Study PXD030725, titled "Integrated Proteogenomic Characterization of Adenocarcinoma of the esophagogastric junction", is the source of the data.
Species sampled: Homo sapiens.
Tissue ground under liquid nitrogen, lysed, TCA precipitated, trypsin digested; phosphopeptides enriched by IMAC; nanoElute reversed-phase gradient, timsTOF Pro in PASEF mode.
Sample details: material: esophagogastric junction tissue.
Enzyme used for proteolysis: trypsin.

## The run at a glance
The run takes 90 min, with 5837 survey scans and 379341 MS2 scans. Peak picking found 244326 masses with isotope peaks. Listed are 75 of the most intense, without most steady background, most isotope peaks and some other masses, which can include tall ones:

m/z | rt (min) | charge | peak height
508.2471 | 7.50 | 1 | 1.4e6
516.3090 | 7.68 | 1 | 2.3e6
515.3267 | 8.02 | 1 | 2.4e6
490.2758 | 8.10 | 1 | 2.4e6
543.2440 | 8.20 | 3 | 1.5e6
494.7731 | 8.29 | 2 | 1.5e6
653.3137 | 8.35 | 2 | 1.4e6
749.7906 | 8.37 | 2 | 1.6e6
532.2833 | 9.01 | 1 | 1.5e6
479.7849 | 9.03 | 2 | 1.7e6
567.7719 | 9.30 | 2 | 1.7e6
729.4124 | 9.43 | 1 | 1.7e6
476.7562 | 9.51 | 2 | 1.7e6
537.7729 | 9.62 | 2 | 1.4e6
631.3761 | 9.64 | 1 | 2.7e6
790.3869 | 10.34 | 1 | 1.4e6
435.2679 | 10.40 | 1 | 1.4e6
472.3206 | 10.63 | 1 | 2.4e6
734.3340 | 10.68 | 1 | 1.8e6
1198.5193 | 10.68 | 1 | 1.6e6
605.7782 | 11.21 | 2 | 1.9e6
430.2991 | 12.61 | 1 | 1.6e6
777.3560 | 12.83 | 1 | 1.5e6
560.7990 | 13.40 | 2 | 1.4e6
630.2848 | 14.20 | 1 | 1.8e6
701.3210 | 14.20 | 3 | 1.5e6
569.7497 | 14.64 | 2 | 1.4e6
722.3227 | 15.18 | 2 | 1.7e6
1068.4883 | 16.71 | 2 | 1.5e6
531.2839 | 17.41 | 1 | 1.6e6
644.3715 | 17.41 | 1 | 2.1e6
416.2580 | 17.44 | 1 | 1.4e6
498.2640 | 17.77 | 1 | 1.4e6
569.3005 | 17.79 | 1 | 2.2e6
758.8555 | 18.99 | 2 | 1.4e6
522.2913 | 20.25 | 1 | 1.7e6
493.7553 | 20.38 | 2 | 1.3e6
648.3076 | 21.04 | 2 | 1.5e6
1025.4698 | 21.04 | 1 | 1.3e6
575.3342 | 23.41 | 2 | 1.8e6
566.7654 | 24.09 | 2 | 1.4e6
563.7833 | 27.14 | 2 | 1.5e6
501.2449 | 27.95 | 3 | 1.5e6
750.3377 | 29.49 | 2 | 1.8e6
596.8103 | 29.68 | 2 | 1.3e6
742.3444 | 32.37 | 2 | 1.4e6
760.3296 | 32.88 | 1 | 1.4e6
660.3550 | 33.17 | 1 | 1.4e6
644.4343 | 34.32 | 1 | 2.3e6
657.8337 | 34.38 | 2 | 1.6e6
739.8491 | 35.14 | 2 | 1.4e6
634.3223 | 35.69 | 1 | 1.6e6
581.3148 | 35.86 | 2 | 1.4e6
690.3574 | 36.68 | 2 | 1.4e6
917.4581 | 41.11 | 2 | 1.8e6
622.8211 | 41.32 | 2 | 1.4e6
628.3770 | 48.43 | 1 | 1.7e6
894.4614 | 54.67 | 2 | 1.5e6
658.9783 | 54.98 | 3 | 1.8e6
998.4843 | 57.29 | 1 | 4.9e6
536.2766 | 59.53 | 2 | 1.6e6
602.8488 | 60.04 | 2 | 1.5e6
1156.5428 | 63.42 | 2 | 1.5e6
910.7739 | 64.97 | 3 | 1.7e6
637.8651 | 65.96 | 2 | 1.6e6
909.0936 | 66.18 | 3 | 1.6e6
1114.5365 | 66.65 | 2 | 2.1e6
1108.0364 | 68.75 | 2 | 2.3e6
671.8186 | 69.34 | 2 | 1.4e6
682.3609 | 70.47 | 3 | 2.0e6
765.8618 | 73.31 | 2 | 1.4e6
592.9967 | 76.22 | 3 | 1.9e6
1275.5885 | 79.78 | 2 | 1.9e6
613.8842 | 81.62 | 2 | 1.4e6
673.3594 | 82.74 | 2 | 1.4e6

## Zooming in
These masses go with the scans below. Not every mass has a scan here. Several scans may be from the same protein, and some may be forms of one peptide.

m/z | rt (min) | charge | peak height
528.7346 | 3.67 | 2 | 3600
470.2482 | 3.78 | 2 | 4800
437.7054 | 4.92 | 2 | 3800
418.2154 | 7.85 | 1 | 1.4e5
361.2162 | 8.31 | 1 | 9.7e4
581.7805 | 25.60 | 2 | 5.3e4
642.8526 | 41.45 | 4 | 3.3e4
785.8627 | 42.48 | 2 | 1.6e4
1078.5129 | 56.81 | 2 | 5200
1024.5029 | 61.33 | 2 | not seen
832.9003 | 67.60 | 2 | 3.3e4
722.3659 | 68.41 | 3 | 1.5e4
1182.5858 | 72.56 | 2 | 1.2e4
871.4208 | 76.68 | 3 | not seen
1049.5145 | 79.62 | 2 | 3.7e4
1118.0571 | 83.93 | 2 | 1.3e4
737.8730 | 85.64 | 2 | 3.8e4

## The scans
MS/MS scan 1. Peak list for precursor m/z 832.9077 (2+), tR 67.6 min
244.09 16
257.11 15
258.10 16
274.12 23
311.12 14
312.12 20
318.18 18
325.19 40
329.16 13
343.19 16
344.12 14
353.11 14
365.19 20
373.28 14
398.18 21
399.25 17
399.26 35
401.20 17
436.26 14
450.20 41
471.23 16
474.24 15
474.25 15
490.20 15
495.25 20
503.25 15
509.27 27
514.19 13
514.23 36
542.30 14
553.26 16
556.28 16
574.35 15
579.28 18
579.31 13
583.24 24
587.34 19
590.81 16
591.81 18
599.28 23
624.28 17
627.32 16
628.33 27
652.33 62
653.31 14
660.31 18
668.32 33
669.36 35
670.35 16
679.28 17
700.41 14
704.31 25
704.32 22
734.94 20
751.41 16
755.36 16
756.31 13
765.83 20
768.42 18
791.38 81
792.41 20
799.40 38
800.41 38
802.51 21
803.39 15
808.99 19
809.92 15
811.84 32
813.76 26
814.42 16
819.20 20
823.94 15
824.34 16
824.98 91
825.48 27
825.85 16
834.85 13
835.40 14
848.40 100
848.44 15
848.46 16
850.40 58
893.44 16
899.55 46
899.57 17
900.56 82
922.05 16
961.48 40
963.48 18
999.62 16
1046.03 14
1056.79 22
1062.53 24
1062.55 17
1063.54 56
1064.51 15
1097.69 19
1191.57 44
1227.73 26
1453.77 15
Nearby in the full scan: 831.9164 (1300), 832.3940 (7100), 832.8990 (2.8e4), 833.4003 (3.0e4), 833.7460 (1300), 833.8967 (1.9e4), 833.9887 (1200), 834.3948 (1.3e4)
Leading candidate: AMASLETIGPLMN(+0.98)GMK
Certainty: 65%
Other candidates: something else, probability 35%
Protein: DnaJ homolog subfamily C member 13 (DNAJC13, O75165), if the peptide is right
Peak identities: [(848.40, "y8"), (791.38, "y7"), (1191.57, "y11"), (450.20, "y4"), (961.48, "y9"), (799.40, "b8-18"), (1062.53, "y10"), (274.12, "b3"), (704.32, "b7"), (474.24, "b5")]

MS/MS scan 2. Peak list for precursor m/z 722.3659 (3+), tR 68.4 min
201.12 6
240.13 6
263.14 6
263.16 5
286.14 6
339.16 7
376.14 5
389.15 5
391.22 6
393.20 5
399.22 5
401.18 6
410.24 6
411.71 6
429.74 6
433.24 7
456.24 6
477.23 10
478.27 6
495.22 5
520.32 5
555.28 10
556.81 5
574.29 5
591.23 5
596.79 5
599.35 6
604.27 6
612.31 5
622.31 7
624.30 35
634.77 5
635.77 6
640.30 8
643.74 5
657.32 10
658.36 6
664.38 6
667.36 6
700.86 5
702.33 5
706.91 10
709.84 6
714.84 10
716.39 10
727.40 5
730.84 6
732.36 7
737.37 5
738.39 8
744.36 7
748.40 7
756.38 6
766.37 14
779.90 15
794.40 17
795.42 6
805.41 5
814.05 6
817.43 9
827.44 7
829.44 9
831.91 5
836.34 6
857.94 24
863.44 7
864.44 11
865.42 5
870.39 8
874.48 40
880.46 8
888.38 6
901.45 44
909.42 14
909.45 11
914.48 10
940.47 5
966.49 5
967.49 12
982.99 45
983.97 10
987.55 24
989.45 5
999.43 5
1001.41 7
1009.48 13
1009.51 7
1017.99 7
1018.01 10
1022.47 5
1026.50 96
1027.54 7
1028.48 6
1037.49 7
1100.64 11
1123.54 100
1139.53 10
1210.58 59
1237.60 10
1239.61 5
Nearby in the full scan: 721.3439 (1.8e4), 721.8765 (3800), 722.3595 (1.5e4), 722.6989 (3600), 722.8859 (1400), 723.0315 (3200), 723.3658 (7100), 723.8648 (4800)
Leading candidate: ISYSGVLHAVTQDGLFSENK
Certainty: 99%
Other candidates: none in contention
Protein: DnaJ homolog subfamily C member 13 (DNAJC13, O75165)
Peak identities: [(1026.50, "y19^2"), (982.99, "y18^2"), (901.45, "y17^2"), (624.30, "y5"), (857.94, "y16^2"), (794.40, "y7"), (779.90, "y14^2"), (909.42, "y8"), (714.84, "y13-17^2"), (477.23, "y4"), (1237.60, "y11"), (829.44, "y15^2"), (1027.54, "b10"), (1037.49, "y9"), (1017.99, "y19-17^2"), (286.14, "internal DGL"), (201.12, "b2"), (737.37, "y6")]

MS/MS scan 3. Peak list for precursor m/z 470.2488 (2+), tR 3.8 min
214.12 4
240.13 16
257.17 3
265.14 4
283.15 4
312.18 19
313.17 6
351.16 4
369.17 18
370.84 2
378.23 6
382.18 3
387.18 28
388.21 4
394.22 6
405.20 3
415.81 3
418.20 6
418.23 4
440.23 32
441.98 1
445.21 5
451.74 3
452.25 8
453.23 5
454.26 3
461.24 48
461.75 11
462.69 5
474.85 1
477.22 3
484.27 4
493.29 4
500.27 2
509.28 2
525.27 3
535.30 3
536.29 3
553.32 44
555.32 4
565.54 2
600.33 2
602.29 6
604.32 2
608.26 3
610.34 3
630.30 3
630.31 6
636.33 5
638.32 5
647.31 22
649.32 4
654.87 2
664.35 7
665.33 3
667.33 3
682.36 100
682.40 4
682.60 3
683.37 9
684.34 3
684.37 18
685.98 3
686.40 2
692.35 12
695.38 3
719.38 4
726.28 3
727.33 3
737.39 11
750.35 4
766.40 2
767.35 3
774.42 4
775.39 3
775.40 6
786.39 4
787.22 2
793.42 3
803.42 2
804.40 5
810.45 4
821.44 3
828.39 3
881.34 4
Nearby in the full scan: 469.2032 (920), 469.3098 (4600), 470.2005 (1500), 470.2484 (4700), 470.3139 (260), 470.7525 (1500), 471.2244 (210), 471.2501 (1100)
Leading candidate: EKELQHR
Certainty: 99%
Other candidates: none in contention
Protein: Cell division cycle 5-like protein (CDC5L, Q99459)
Peak identities: [(682.36, "y5"), (461.24, "p-18^2"), (553.32, "y4"), (440.23, "y3"), (387.18, "b3"), (312.18, "y2"), (369.17, "b3-18"), (240.13, "b2-18"), (664.35, "y5-18"), (810.45, "y6"), (536.29, "y4-17"), (665.33, "y5-17"), (793.42, "y6-17"), (500.27, "b4")]

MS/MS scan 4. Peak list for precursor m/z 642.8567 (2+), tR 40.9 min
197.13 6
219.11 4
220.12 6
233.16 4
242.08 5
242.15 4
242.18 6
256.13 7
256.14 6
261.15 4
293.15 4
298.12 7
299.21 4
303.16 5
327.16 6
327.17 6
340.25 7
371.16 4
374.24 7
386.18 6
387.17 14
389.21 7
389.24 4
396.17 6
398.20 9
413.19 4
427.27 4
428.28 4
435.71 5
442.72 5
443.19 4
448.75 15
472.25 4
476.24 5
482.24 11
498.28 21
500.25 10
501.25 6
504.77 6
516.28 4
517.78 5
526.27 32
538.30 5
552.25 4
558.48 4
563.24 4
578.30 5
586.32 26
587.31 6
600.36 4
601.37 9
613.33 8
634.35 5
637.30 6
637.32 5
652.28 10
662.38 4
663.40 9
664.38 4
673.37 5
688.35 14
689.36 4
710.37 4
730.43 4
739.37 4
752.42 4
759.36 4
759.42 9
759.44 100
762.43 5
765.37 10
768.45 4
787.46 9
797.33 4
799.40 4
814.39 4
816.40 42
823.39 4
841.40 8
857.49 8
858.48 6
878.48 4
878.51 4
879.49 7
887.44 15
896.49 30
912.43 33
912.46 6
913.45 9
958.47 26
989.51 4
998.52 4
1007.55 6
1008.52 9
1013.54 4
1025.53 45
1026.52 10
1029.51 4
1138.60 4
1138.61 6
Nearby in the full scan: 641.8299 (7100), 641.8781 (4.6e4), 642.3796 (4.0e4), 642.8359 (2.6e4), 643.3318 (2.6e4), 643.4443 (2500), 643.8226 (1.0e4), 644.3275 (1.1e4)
Leading candidate: LFQHPSMAIIK
Certainty: 99%
Other candidates: none in contention
Protein: DnaJ homolog subfamily C member 13 (DNAJC13, O75165)
Peak identities: [(759.44, "y7"), (1025.53, "b9"), (912.43, "b8"), (526.27, "b4"), (896.49, "y8"), (586.32, "y10^2"), (498.28, "a4"), (448.75, "y8^2"), (387.17, "internal PSMA"), (500.25, "internal PSMAI"), (1008.52, "b9-17"), (613.33, "internal PSMAII"), (841.40, "b7"), (389.21, "b3"), (1138.61, "b10"), (1007.55, "y9-17"), (242.18, "y2-18"), (634.35, "p-17^2"), (303.16, "b5-18^2"), (823.39, "b7-18"), (413.19, "internal FQH"), (710.37, "b6"), (878.48, "y8-18"), (662.38, "y6"), (233.16, "a2")]

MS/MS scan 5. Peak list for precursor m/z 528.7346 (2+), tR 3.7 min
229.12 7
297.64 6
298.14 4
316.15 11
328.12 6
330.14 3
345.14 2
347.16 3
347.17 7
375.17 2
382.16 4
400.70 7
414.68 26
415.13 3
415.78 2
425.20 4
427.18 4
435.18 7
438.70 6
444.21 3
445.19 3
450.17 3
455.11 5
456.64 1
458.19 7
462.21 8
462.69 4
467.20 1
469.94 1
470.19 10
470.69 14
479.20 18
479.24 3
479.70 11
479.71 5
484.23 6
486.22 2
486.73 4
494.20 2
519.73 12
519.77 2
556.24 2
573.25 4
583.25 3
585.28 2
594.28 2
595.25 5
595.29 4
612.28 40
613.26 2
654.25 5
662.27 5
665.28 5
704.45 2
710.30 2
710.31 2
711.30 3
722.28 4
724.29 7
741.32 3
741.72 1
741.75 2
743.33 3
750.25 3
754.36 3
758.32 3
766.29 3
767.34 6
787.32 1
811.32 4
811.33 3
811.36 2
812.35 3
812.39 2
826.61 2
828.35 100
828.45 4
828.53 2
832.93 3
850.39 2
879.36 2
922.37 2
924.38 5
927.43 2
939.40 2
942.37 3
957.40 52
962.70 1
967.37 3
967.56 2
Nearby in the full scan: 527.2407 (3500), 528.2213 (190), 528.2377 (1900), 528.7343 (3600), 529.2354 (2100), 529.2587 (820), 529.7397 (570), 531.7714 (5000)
Leading candidate: VESEQHGDR
Certainty: 99%
Other candidates: none in contention
Protein: DnaJ homolog subfamily C member 13 (DNAJC13, O75165)
Peak identities: [(828.35, "y7"), (957.40, "y8"), (612.28, "y5"), (414.68, "y7^2"), (479.20, "y8^2"), (470.69, "y8-17^2"), (519.73, "p-18^2"), (316.15, "b3"), (470.19, "y8-18^2"), (347.17, "y3"), (724.29, "y6-17"), (229.12, "b2"), (767.34, "b7"), (484.23, "y4"), (297.64, "y5-18^2"), (595.25, "y5-17"), (427.18, "b4-18"), (573.25, "b5"), (298.14, "b3-18"), (330.14, "y3-17"), (811.33, "y7-17"), (445.19, "b4"), (741.32, "y6"), (939.40, "y8-18"), (710.31, "b6"), (467.20, "y4-17")]

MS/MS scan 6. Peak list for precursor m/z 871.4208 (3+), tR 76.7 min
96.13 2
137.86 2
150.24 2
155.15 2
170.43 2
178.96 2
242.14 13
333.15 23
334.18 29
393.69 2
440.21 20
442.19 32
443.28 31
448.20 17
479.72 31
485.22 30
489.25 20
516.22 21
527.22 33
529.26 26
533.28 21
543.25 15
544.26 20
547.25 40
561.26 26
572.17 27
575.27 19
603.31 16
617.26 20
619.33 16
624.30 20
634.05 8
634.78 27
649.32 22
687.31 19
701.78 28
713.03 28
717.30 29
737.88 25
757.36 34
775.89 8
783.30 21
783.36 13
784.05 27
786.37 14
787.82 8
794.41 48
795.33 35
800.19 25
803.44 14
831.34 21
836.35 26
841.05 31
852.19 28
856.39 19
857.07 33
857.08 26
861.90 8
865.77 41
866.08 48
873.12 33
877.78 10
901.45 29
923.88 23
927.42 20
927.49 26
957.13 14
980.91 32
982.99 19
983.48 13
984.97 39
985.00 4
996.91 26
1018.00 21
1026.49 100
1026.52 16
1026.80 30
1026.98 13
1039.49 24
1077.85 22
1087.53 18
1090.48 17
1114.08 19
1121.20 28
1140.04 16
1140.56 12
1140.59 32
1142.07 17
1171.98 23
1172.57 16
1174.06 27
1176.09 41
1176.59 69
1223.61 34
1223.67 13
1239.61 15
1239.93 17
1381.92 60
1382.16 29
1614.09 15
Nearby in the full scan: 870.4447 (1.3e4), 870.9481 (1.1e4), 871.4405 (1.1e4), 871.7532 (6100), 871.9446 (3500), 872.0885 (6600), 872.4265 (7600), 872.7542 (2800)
Leading candidate: unidentified

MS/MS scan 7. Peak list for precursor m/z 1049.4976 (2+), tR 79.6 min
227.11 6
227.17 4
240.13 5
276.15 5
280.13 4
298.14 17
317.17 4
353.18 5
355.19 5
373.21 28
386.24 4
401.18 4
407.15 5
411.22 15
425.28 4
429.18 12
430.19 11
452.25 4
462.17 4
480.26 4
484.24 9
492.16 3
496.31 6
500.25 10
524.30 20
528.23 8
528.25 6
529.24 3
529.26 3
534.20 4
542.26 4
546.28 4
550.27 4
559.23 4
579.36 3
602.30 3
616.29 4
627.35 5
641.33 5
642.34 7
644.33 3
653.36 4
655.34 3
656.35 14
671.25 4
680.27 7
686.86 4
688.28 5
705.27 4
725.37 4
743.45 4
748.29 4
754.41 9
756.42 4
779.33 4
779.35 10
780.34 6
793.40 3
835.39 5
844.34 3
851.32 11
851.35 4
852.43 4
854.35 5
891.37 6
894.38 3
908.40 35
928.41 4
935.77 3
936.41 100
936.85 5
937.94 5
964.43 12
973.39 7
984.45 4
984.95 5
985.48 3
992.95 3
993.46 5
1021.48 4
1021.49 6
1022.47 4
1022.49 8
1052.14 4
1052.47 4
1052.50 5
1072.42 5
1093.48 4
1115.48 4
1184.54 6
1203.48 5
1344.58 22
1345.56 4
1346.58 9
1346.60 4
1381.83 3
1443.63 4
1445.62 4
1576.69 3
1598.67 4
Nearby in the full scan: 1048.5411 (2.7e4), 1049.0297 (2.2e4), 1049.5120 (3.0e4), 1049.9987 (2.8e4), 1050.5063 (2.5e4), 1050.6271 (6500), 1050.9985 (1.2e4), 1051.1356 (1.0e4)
Leading candidate: ILPEAMVC(+57.02)YLENYEPEK
Certainty: 99%
Other candidates: none in contention
Protein: DnaJ homolog subfamily C member 13 (DNAJC13, O75165)
Peak identities: [(936.41, "y15^2"), (908.40, "y7"), (373.21, "y3"), (1344.58, "y10"), (524.30, "b5"), (298.14, "internal PEA"), (411.22, "internal LPEA"), (429.18, "internal PEAM"), (779.35, "y6"), (484.24, "y4-18"), (754.41, "b7"), (1184.54, "y9"), (891.37, "y7-17"), (496.31, "a5"), (276.15, "y2"), (688.28, "internal PEAMVC(+57.02)"), (984.95, "y16-17^2 M+1"), (993.46, "y16^2 M+1"), (627.35, "a6"), (355.19, "y3-18"), (407.15, "internal ENY"), (280.13, "internal PEA-18"), (1021.48, "y8"), (1443.63, "y11"), (227.17, "b2"), (984.45, "y16-17^2"), (779.33, "y12-17^2"), (655.34, "b6"), (992.95, "y16^2")]

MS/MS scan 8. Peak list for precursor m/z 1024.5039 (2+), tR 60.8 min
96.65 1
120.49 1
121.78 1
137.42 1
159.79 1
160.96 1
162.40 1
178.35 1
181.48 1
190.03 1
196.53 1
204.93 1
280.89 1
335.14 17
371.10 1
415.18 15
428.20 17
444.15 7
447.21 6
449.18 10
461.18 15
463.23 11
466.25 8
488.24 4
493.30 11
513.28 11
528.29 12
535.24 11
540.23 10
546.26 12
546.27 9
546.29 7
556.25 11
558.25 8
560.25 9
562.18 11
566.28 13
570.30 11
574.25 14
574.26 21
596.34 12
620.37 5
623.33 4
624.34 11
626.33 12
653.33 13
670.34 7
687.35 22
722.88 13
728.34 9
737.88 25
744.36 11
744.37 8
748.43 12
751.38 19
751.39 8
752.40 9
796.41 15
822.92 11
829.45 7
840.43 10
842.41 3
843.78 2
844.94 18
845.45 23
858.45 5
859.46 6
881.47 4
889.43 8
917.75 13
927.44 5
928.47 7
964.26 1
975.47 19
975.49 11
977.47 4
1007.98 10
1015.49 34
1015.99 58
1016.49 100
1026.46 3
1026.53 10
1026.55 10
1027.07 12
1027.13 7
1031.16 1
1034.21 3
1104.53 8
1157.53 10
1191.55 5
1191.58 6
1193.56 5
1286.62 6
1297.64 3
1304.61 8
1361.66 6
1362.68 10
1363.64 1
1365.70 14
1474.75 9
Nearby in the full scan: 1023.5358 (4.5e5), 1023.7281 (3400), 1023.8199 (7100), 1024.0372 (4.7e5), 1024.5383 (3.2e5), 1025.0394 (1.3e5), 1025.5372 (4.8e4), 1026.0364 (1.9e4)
Leading candidate: QAC(+57.02)TLLGISESHQMGIFR
Certainty: 99%
Other candidates: none in contention
Protein: Unconventional myosin-Va (MYO5A, Q9Y4I1)
Peak identities: [(1016.49, "p-17^2 M+1"), (1015.99, "p-17^2"), (1015.49, "p-18^2"), (737.88, "y13^2"), (845.45, "y15^2 M+1"), (687.35, "b6"), (574.26, "b5"), (844.94, "y15^2"), (461.18, "b4"), (556.25, "b5-18"), (975.49, "y8"), (840.43, "b8-17"), (1474.75, "y13"), (546.27, "a5"), (744.37, "b7"), (751.39, "y6"), (1104.53, "y9"), (1286.62, "y11-18"), (1361.66, "y12"), (1191.55, "y10"), (623.33, "y5"), (1297.64, "b12")]

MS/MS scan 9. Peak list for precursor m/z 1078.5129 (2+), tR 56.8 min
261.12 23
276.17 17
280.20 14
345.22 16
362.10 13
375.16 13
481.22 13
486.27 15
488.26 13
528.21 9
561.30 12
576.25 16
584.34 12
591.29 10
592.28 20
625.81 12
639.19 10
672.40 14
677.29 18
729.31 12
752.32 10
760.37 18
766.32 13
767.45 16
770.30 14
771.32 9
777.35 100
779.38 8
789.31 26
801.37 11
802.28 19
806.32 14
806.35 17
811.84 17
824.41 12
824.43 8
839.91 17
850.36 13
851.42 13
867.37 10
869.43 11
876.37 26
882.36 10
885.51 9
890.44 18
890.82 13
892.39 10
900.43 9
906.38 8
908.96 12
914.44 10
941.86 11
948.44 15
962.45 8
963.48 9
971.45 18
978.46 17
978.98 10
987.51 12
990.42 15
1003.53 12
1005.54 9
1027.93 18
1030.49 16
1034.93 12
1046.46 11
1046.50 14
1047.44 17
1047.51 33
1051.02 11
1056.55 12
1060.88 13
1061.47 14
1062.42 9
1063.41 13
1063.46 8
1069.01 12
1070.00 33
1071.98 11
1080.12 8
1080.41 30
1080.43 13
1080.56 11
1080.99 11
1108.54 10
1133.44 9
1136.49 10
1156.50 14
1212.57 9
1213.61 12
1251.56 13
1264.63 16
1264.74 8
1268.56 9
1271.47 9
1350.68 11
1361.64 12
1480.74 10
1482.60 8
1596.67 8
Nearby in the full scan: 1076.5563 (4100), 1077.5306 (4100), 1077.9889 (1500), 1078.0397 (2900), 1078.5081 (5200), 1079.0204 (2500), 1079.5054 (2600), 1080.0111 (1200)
Leading candidate: M(+15.99)LNSNTESPYLIWNNSTR
Certainty: 99%
Other candidates: none in contention
Protein: DnaJ homolog subfamily C member 13 (DNAJC13, O75165)
Peak identities: [(777.35, "y6"), (1070.00, "p-17^2"), (789.31, "b7-17"), (890.44, "y7"), (677.29, "b6"), (276.17, "y2"), (806.35, "b7"), (576.25, "b5"), (948.44, "y16^2"), (990.42, "b9"), (375.16, "b3"), (1003.53, "y8"), (1361.64, "b12-18"), (1350.68, "y11"), (591.29, "y5")]

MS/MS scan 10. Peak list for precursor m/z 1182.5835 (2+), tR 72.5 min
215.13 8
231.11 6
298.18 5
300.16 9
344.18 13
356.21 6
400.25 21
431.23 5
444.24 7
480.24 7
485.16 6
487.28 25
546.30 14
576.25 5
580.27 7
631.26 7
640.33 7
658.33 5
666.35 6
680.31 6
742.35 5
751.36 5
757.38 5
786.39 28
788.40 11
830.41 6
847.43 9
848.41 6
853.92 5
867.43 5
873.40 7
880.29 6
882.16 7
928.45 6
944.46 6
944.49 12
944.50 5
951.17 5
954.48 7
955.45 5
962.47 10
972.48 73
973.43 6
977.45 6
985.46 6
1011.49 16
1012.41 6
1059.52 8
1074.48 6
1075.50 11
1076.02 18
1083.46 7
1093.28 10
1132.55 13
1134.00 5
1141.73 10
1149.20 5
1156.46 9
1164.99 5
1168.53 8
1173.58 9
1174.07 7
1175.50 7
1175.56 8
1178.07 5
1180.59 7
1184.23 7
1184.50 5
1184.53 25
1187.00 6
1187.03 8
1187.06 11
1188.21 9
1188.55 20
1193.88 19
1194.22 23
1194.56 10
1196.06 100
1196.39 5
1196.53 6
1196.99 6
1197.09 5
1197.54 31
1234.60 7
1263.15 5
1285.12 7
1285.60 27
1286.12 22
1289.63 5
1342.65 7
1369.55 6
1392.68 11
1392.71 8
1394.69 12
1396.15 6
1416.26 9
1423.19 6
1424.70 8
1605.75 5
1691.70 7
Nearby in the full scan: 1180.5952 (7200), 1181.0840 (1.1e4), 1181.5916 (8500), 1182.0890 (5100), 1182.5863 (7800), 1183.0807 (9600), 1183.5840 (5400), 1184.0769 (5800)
Leading candidate: TLEVTNQWPYGDIC(+57.02)SISPVGK
Certainty: 99%
Other candidates: none in contention
Protein: DnaJ homolog subfamily C member 13 (DNAJC13, O75165)
Peak identities: [(972.48, "b8"), (786.39, "b7"), (487.28, "y5"), (400.25, "y4"), (344.18, "b3"), (1132.55, "y11"), (1392.68, "y13"), (1075.50, "y19^2"), (847.43, "y8"), (1173.58, "p-18^2"), (215.13, "b2"), (954.48, "b8-18"), (1174.07, "p-17^2"), (640.33, "b6-18"), (830.41, "y8-17"), (1289.63, "b11"), (853.92, "y15^2"), (955.45, "b8-17"), (658.33, "b6")]

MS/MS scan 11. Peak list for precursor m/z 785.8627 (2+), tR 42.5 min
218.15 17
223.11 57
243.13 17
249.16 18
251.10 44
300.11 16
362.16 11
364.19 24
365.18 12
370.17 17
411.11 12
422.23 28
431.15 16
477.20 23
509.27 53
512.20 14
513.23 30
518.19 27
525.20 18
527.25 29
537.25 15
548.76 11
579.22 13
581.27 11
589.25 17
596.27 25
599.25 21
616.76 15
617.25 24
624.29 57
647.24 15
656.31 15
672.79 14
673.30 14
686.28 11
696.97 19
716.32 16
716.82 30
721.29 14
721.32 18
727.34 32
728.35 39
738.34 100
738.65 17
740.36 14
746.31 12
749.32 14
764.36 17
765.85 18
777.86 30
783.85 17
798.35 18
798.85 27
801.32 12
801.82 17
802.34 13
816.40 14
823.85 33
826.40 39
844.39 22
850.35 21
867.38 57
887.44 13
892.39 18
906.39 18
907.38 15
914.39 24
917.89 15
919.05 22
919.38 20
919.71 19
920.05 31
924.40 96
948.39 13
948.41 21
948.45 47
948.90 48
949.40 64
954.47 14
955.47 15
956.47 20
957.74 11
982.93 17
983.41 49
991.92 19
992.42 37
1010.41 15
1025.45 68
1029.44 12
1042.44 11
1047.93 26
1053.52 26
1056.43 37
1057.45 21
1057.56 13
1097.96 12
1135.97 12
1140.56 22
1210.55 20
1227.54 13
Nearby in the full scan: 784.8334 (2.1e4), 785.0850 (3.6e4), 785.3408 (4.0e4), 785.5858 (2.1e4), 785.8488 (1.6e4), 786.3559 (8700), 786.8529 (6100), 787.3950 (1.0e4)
Leading candidate: PSDMSVQVC(+57.02)GYISK
Certainty: 70%
Other candidates: something else, probability 30%
Protein: DnaJ homolog subfamily C member 13 (DNAJC13, O75165), if the peptide is right
Peak identities: [(826.40, "y7"), (728.35, "y13-18^2"), (727.34, "y6"), (518.19, "b5"), (1053.52, "y9"), (617.25, "b6"), (844.39, "b8"), (1140.56, "y10"), (599.25, "b6-18"), (300.11, "b3"), (431.15, "b4"), (955.47, "y8 M+1"), (954.47, "y8")]

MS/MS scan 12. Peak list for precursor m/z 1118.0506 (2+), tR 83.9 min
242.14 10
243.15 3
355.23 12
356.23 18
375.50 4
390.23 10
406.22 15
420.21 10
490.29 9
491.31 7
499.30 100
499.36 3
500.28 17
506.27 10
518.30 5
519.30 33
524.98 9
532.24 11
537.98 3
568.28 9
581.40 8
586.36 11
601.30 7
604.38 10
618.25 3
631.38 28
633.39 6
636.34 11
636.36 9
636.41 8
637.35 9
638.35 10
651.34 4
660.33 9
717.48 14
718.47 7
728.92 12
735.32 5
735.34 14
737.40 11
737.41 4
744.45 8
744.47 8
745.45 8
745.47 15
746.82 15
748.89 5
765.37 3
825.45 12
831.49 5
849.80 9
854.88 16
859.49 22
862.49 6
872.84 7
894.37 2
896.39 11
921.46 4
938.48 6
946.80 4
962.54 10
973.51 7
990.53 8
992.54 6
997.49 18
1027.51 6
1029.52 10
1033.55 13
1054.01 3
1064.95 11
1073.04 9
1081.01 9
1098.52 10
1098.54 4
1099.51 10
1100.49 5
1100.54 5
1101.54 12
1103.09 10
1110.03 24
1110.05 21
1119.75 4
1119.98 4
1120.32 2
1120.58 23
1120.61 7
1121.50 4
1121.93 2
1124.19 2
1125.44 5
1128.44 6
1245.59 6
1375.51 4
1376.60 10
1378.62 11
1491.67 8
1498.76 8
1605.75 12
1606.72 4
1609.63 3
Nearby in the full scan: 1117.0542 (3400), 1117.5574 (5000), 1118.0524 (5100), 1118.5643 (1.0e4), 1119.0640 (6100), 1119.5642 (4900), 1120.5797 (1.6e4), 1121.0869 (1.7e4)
Leading candidate: GALIYLLDMFC(+57.02)NSTHPQVR
Certainty: 99%
Other candidates: none in contention
Protein: DnaJ homolog subfamily C member 13 (DNAJC13, O75165)
Peak identities: [(499.30, "y4"), (631.38, "b6"), (859.49, "b8"), (997.49, "y16^2"), (500.28, "b5-18"), (355.23, "b4"), (1376.60, "y11"), (1098.52, "y9"), (962.54, "a9"), (1081.01, "y18-17^2"), (636.36, "y5"), (990.53, "b9"), (744.47, "b7"), (1491.67, "y12"), (938.48, "y8"), (1245.59, "y10"), (518.30, "b5"), (737.41, "y6"), (921.46, "y8-17"), (1054.01, "y17^2")]

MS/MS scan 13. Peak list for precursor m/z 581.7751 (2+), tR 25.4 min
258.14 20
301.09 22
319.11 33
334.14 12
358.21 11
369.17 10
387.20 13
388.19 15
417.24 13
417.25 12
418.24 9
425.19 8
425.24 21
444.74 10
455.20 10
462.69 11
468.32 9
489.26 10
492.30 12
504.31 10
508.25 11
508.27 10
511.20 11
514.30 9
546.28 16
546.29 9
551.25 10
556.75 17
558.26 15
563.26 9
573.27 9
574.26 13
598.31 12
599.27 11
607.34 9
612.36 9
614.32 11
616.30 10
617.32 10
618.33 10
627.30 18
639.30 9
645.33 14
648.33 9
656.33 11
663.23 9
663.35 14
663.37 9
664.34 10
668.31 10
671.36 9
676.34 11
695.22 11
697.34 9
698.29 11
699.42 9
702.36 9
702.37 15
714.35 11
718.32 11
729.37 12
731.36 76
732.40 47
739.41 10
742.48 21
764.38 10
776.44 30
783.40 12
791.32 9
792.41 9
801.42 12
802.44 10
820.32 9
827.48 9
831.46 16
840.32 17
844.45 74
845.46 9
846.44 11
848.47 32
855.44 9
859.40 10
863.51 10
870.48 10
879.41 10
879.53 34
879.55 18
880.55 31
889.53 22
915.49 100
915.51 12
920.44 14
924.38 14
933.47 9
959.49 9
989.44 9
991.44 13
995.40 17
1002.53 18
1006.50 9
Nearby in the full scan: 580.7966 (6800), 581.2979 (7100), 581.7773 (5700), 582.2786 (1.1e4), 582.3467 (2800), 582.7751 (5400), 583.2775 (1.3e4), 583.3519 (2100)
Leading candidate: C(+57.02)SALNAEELR
Certainty: 99%
Other candidates: none in contention
Protein: DnaJ homolog subfamily C member 13 (DNAJC13, O75165)
Peak identities: [(915.49, "y8"), (731.36, "y6"), (844.45, "y7"), (319.11, "b3"), (301.09, "b3-18"), (1002.53, "y9"), (417.25, "y3"), (599.27, "b6-18"), (714.35, "y6-17"), (617.32, "y5"), (546.29, "y4"), (573.27, "p-17^2")]

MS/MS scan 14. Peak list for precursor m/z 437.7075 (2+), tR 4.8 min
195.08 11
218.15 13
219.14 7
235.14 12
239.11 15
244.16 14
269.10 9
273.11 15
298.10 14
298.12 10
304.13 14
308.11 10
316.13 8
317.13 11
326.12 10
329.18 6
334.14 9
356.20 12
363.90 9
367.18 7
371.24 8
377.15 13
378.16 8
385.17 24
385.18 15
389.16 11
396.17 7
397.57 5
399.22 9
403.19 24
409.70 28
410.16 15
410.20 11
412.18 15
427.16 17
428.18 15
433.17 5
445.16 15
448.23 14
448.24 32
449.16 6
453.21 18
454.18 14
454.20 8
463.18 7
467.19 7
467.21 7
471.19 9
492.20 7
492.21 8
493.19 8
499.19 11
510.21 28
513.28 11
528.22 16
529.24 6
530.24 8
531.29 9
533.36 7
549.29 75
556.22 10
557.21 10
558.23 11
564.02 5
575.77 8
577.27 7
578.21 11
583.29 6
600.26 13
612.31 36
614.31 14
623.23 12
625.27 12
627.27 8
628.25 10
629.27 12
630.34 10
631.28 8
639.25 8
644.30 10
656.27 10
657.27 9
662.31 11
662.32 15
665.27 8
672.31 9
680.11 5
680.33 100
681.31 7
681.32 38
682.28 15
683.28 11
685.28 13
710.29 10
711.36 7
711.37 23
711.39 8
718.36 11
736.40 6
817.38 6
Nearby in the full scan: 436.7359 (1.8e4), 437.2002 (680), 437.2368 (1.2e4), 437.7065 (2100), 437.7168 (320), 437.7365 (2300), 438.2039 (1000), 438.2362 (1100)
Leading candidate: GHMTTEAK
Certainty: 99%
Other candidates: none in contention
Protein: Cell division cycle 5-like protein (CDC5L, Q99459)
Peak identities: [(680.33, "y6"), (549.29, "y5"), (448.24, "y4"), (510.21, "b5-18"), (528.22, "b5"), (662.32, "y6-18"), (218.15, "y2"), (629.27, "a6"), (326.12, "b3"), (308.11, "b3-18"), (710.29, "b7-18"), (657.27, "b6"), (334.14, "internal MTT"), (639.25, "b6-18"), (463.18, "internal MTTE"), (817.38, "y7"), (329.18, "y3-18")]

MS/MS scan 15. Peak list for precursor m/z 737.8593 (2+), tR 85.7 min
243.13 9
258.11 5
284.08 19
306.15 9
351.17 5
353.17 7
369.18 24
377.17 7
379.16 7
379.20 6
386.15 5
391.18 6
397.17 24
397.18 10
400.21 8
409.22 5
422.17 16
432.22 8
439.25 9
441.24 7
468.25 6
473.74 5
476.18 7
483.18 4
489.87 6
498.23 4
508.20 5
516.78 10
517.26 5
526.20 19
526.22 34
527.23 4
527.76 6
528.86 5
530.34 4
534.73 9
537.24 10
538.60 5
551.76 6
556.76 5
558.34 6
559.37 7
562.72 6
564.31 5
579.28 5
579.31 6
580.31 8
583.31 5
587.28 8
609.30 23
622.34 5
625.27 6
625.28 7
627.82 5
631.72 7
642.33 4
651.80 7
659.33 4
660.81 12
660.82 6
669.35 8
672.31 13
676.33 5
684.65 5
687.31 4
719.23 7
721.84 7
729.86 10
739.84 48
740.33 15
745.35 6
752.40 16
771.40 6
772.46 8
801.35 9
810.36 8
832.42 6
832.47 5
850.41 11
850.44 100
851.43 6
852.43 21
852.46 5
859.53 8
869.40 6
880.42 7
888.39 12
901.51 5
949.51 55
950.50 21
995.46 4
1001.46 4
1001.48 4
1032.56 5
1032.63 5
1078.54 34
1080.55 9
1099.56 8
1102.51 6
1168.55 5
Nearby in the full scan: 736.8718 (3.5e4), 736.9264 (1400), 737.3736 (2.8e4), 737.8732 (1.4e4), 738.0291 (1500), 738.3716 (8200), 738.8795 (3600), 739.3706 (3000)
Leading candidate: EN(-17.03)GLEVLQEAFSR
Certainty: 70%
Other candidates: something else, probability 30%
Protein: DnaJ homolog subfamily C member 13 (DNAJC13, O75165), if the peptide is right
Peak identities: [(850.44, "y7"), (949.51, "y8"), (526.22, "b5"), (1078.54, "y9"), (369.18, "y6^2"), (397.17, "b4"), (609.30, "y5"), (284.08, "b3"), (625.28, "b6"), (379.16, "b4-18"), (832.42, "y7-18"), (409.22, "y3"), (508.20, "b5-18"), (995.46, "b9")]

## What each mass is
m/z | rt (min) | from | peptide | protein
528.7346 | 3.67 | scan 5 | VESEQHGDR | DNAJC13
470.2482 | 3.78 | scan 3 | EKELQHR | CDC5L
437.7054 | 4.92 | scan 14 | GHMTTEAK | CDC5L
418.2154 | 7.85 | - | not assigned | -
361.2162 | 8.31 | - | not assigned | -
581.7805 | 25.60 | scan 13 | C(+57.02)SALNAEELR | DNAJC13
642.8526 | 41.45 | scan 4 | LFQHPSMAIIK | DNAJC13
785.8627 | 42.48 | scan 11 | PSDMSVQVC(+57.02)GYISK (uncertain) | DNAJC13, if the peptide is right
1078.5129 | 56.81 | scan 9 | M(+15.99)LNSNTESPYLIWNNSTR | DNAJC13
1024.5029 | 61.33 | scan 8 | QAC(+57.02)TLLGISESHQMGIFR | MYO5A
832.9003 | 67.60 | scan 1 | AMASLETIGPLMN(+0.98)GMK (uncertain) | DNAJC13, if the peptide is right
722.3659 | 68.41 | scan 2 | ISYSGVLHAVTQDGLFSENK | DNAJC13
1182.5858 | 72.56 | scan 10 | TLEVTNQWPYGDIC(+57.02)SISPVGK | DNAJC13
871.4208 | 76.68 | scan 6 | not assigned | -
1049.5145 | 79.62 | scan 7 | ILPEAMVC(+57.02)YLENYEPEK | DNAJC13
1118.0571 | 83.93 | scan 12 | GALIYLLDMFC(+57.02)NSTHPQVR | DNAJC13
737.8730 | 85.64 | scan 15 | EN(-17.03)GLEVLQEAFSR (uncertain) | DNAJC13, if the peptide is right

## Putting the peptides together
- Scans 2, 4, 5, 7, 9, 10, 12 and 13: 8 peptides of DnaJ homolog subfamily C member 13 (DNAJC13, O75165). These scans cover residues 42-62, 381-400, 569-579, 1171-1187, 1432-1441, 1632-1649, 1737-1745 and 1854-1872 of its 2243 residues. Scans 1, 11 and 15 may belong here too.
- Scans 3 and 14: 2 peptides of Cell division cycle 5-like protein (CDC5L, Q99459). These scans cover residues 701-708 and 781-787 of its 802 residues.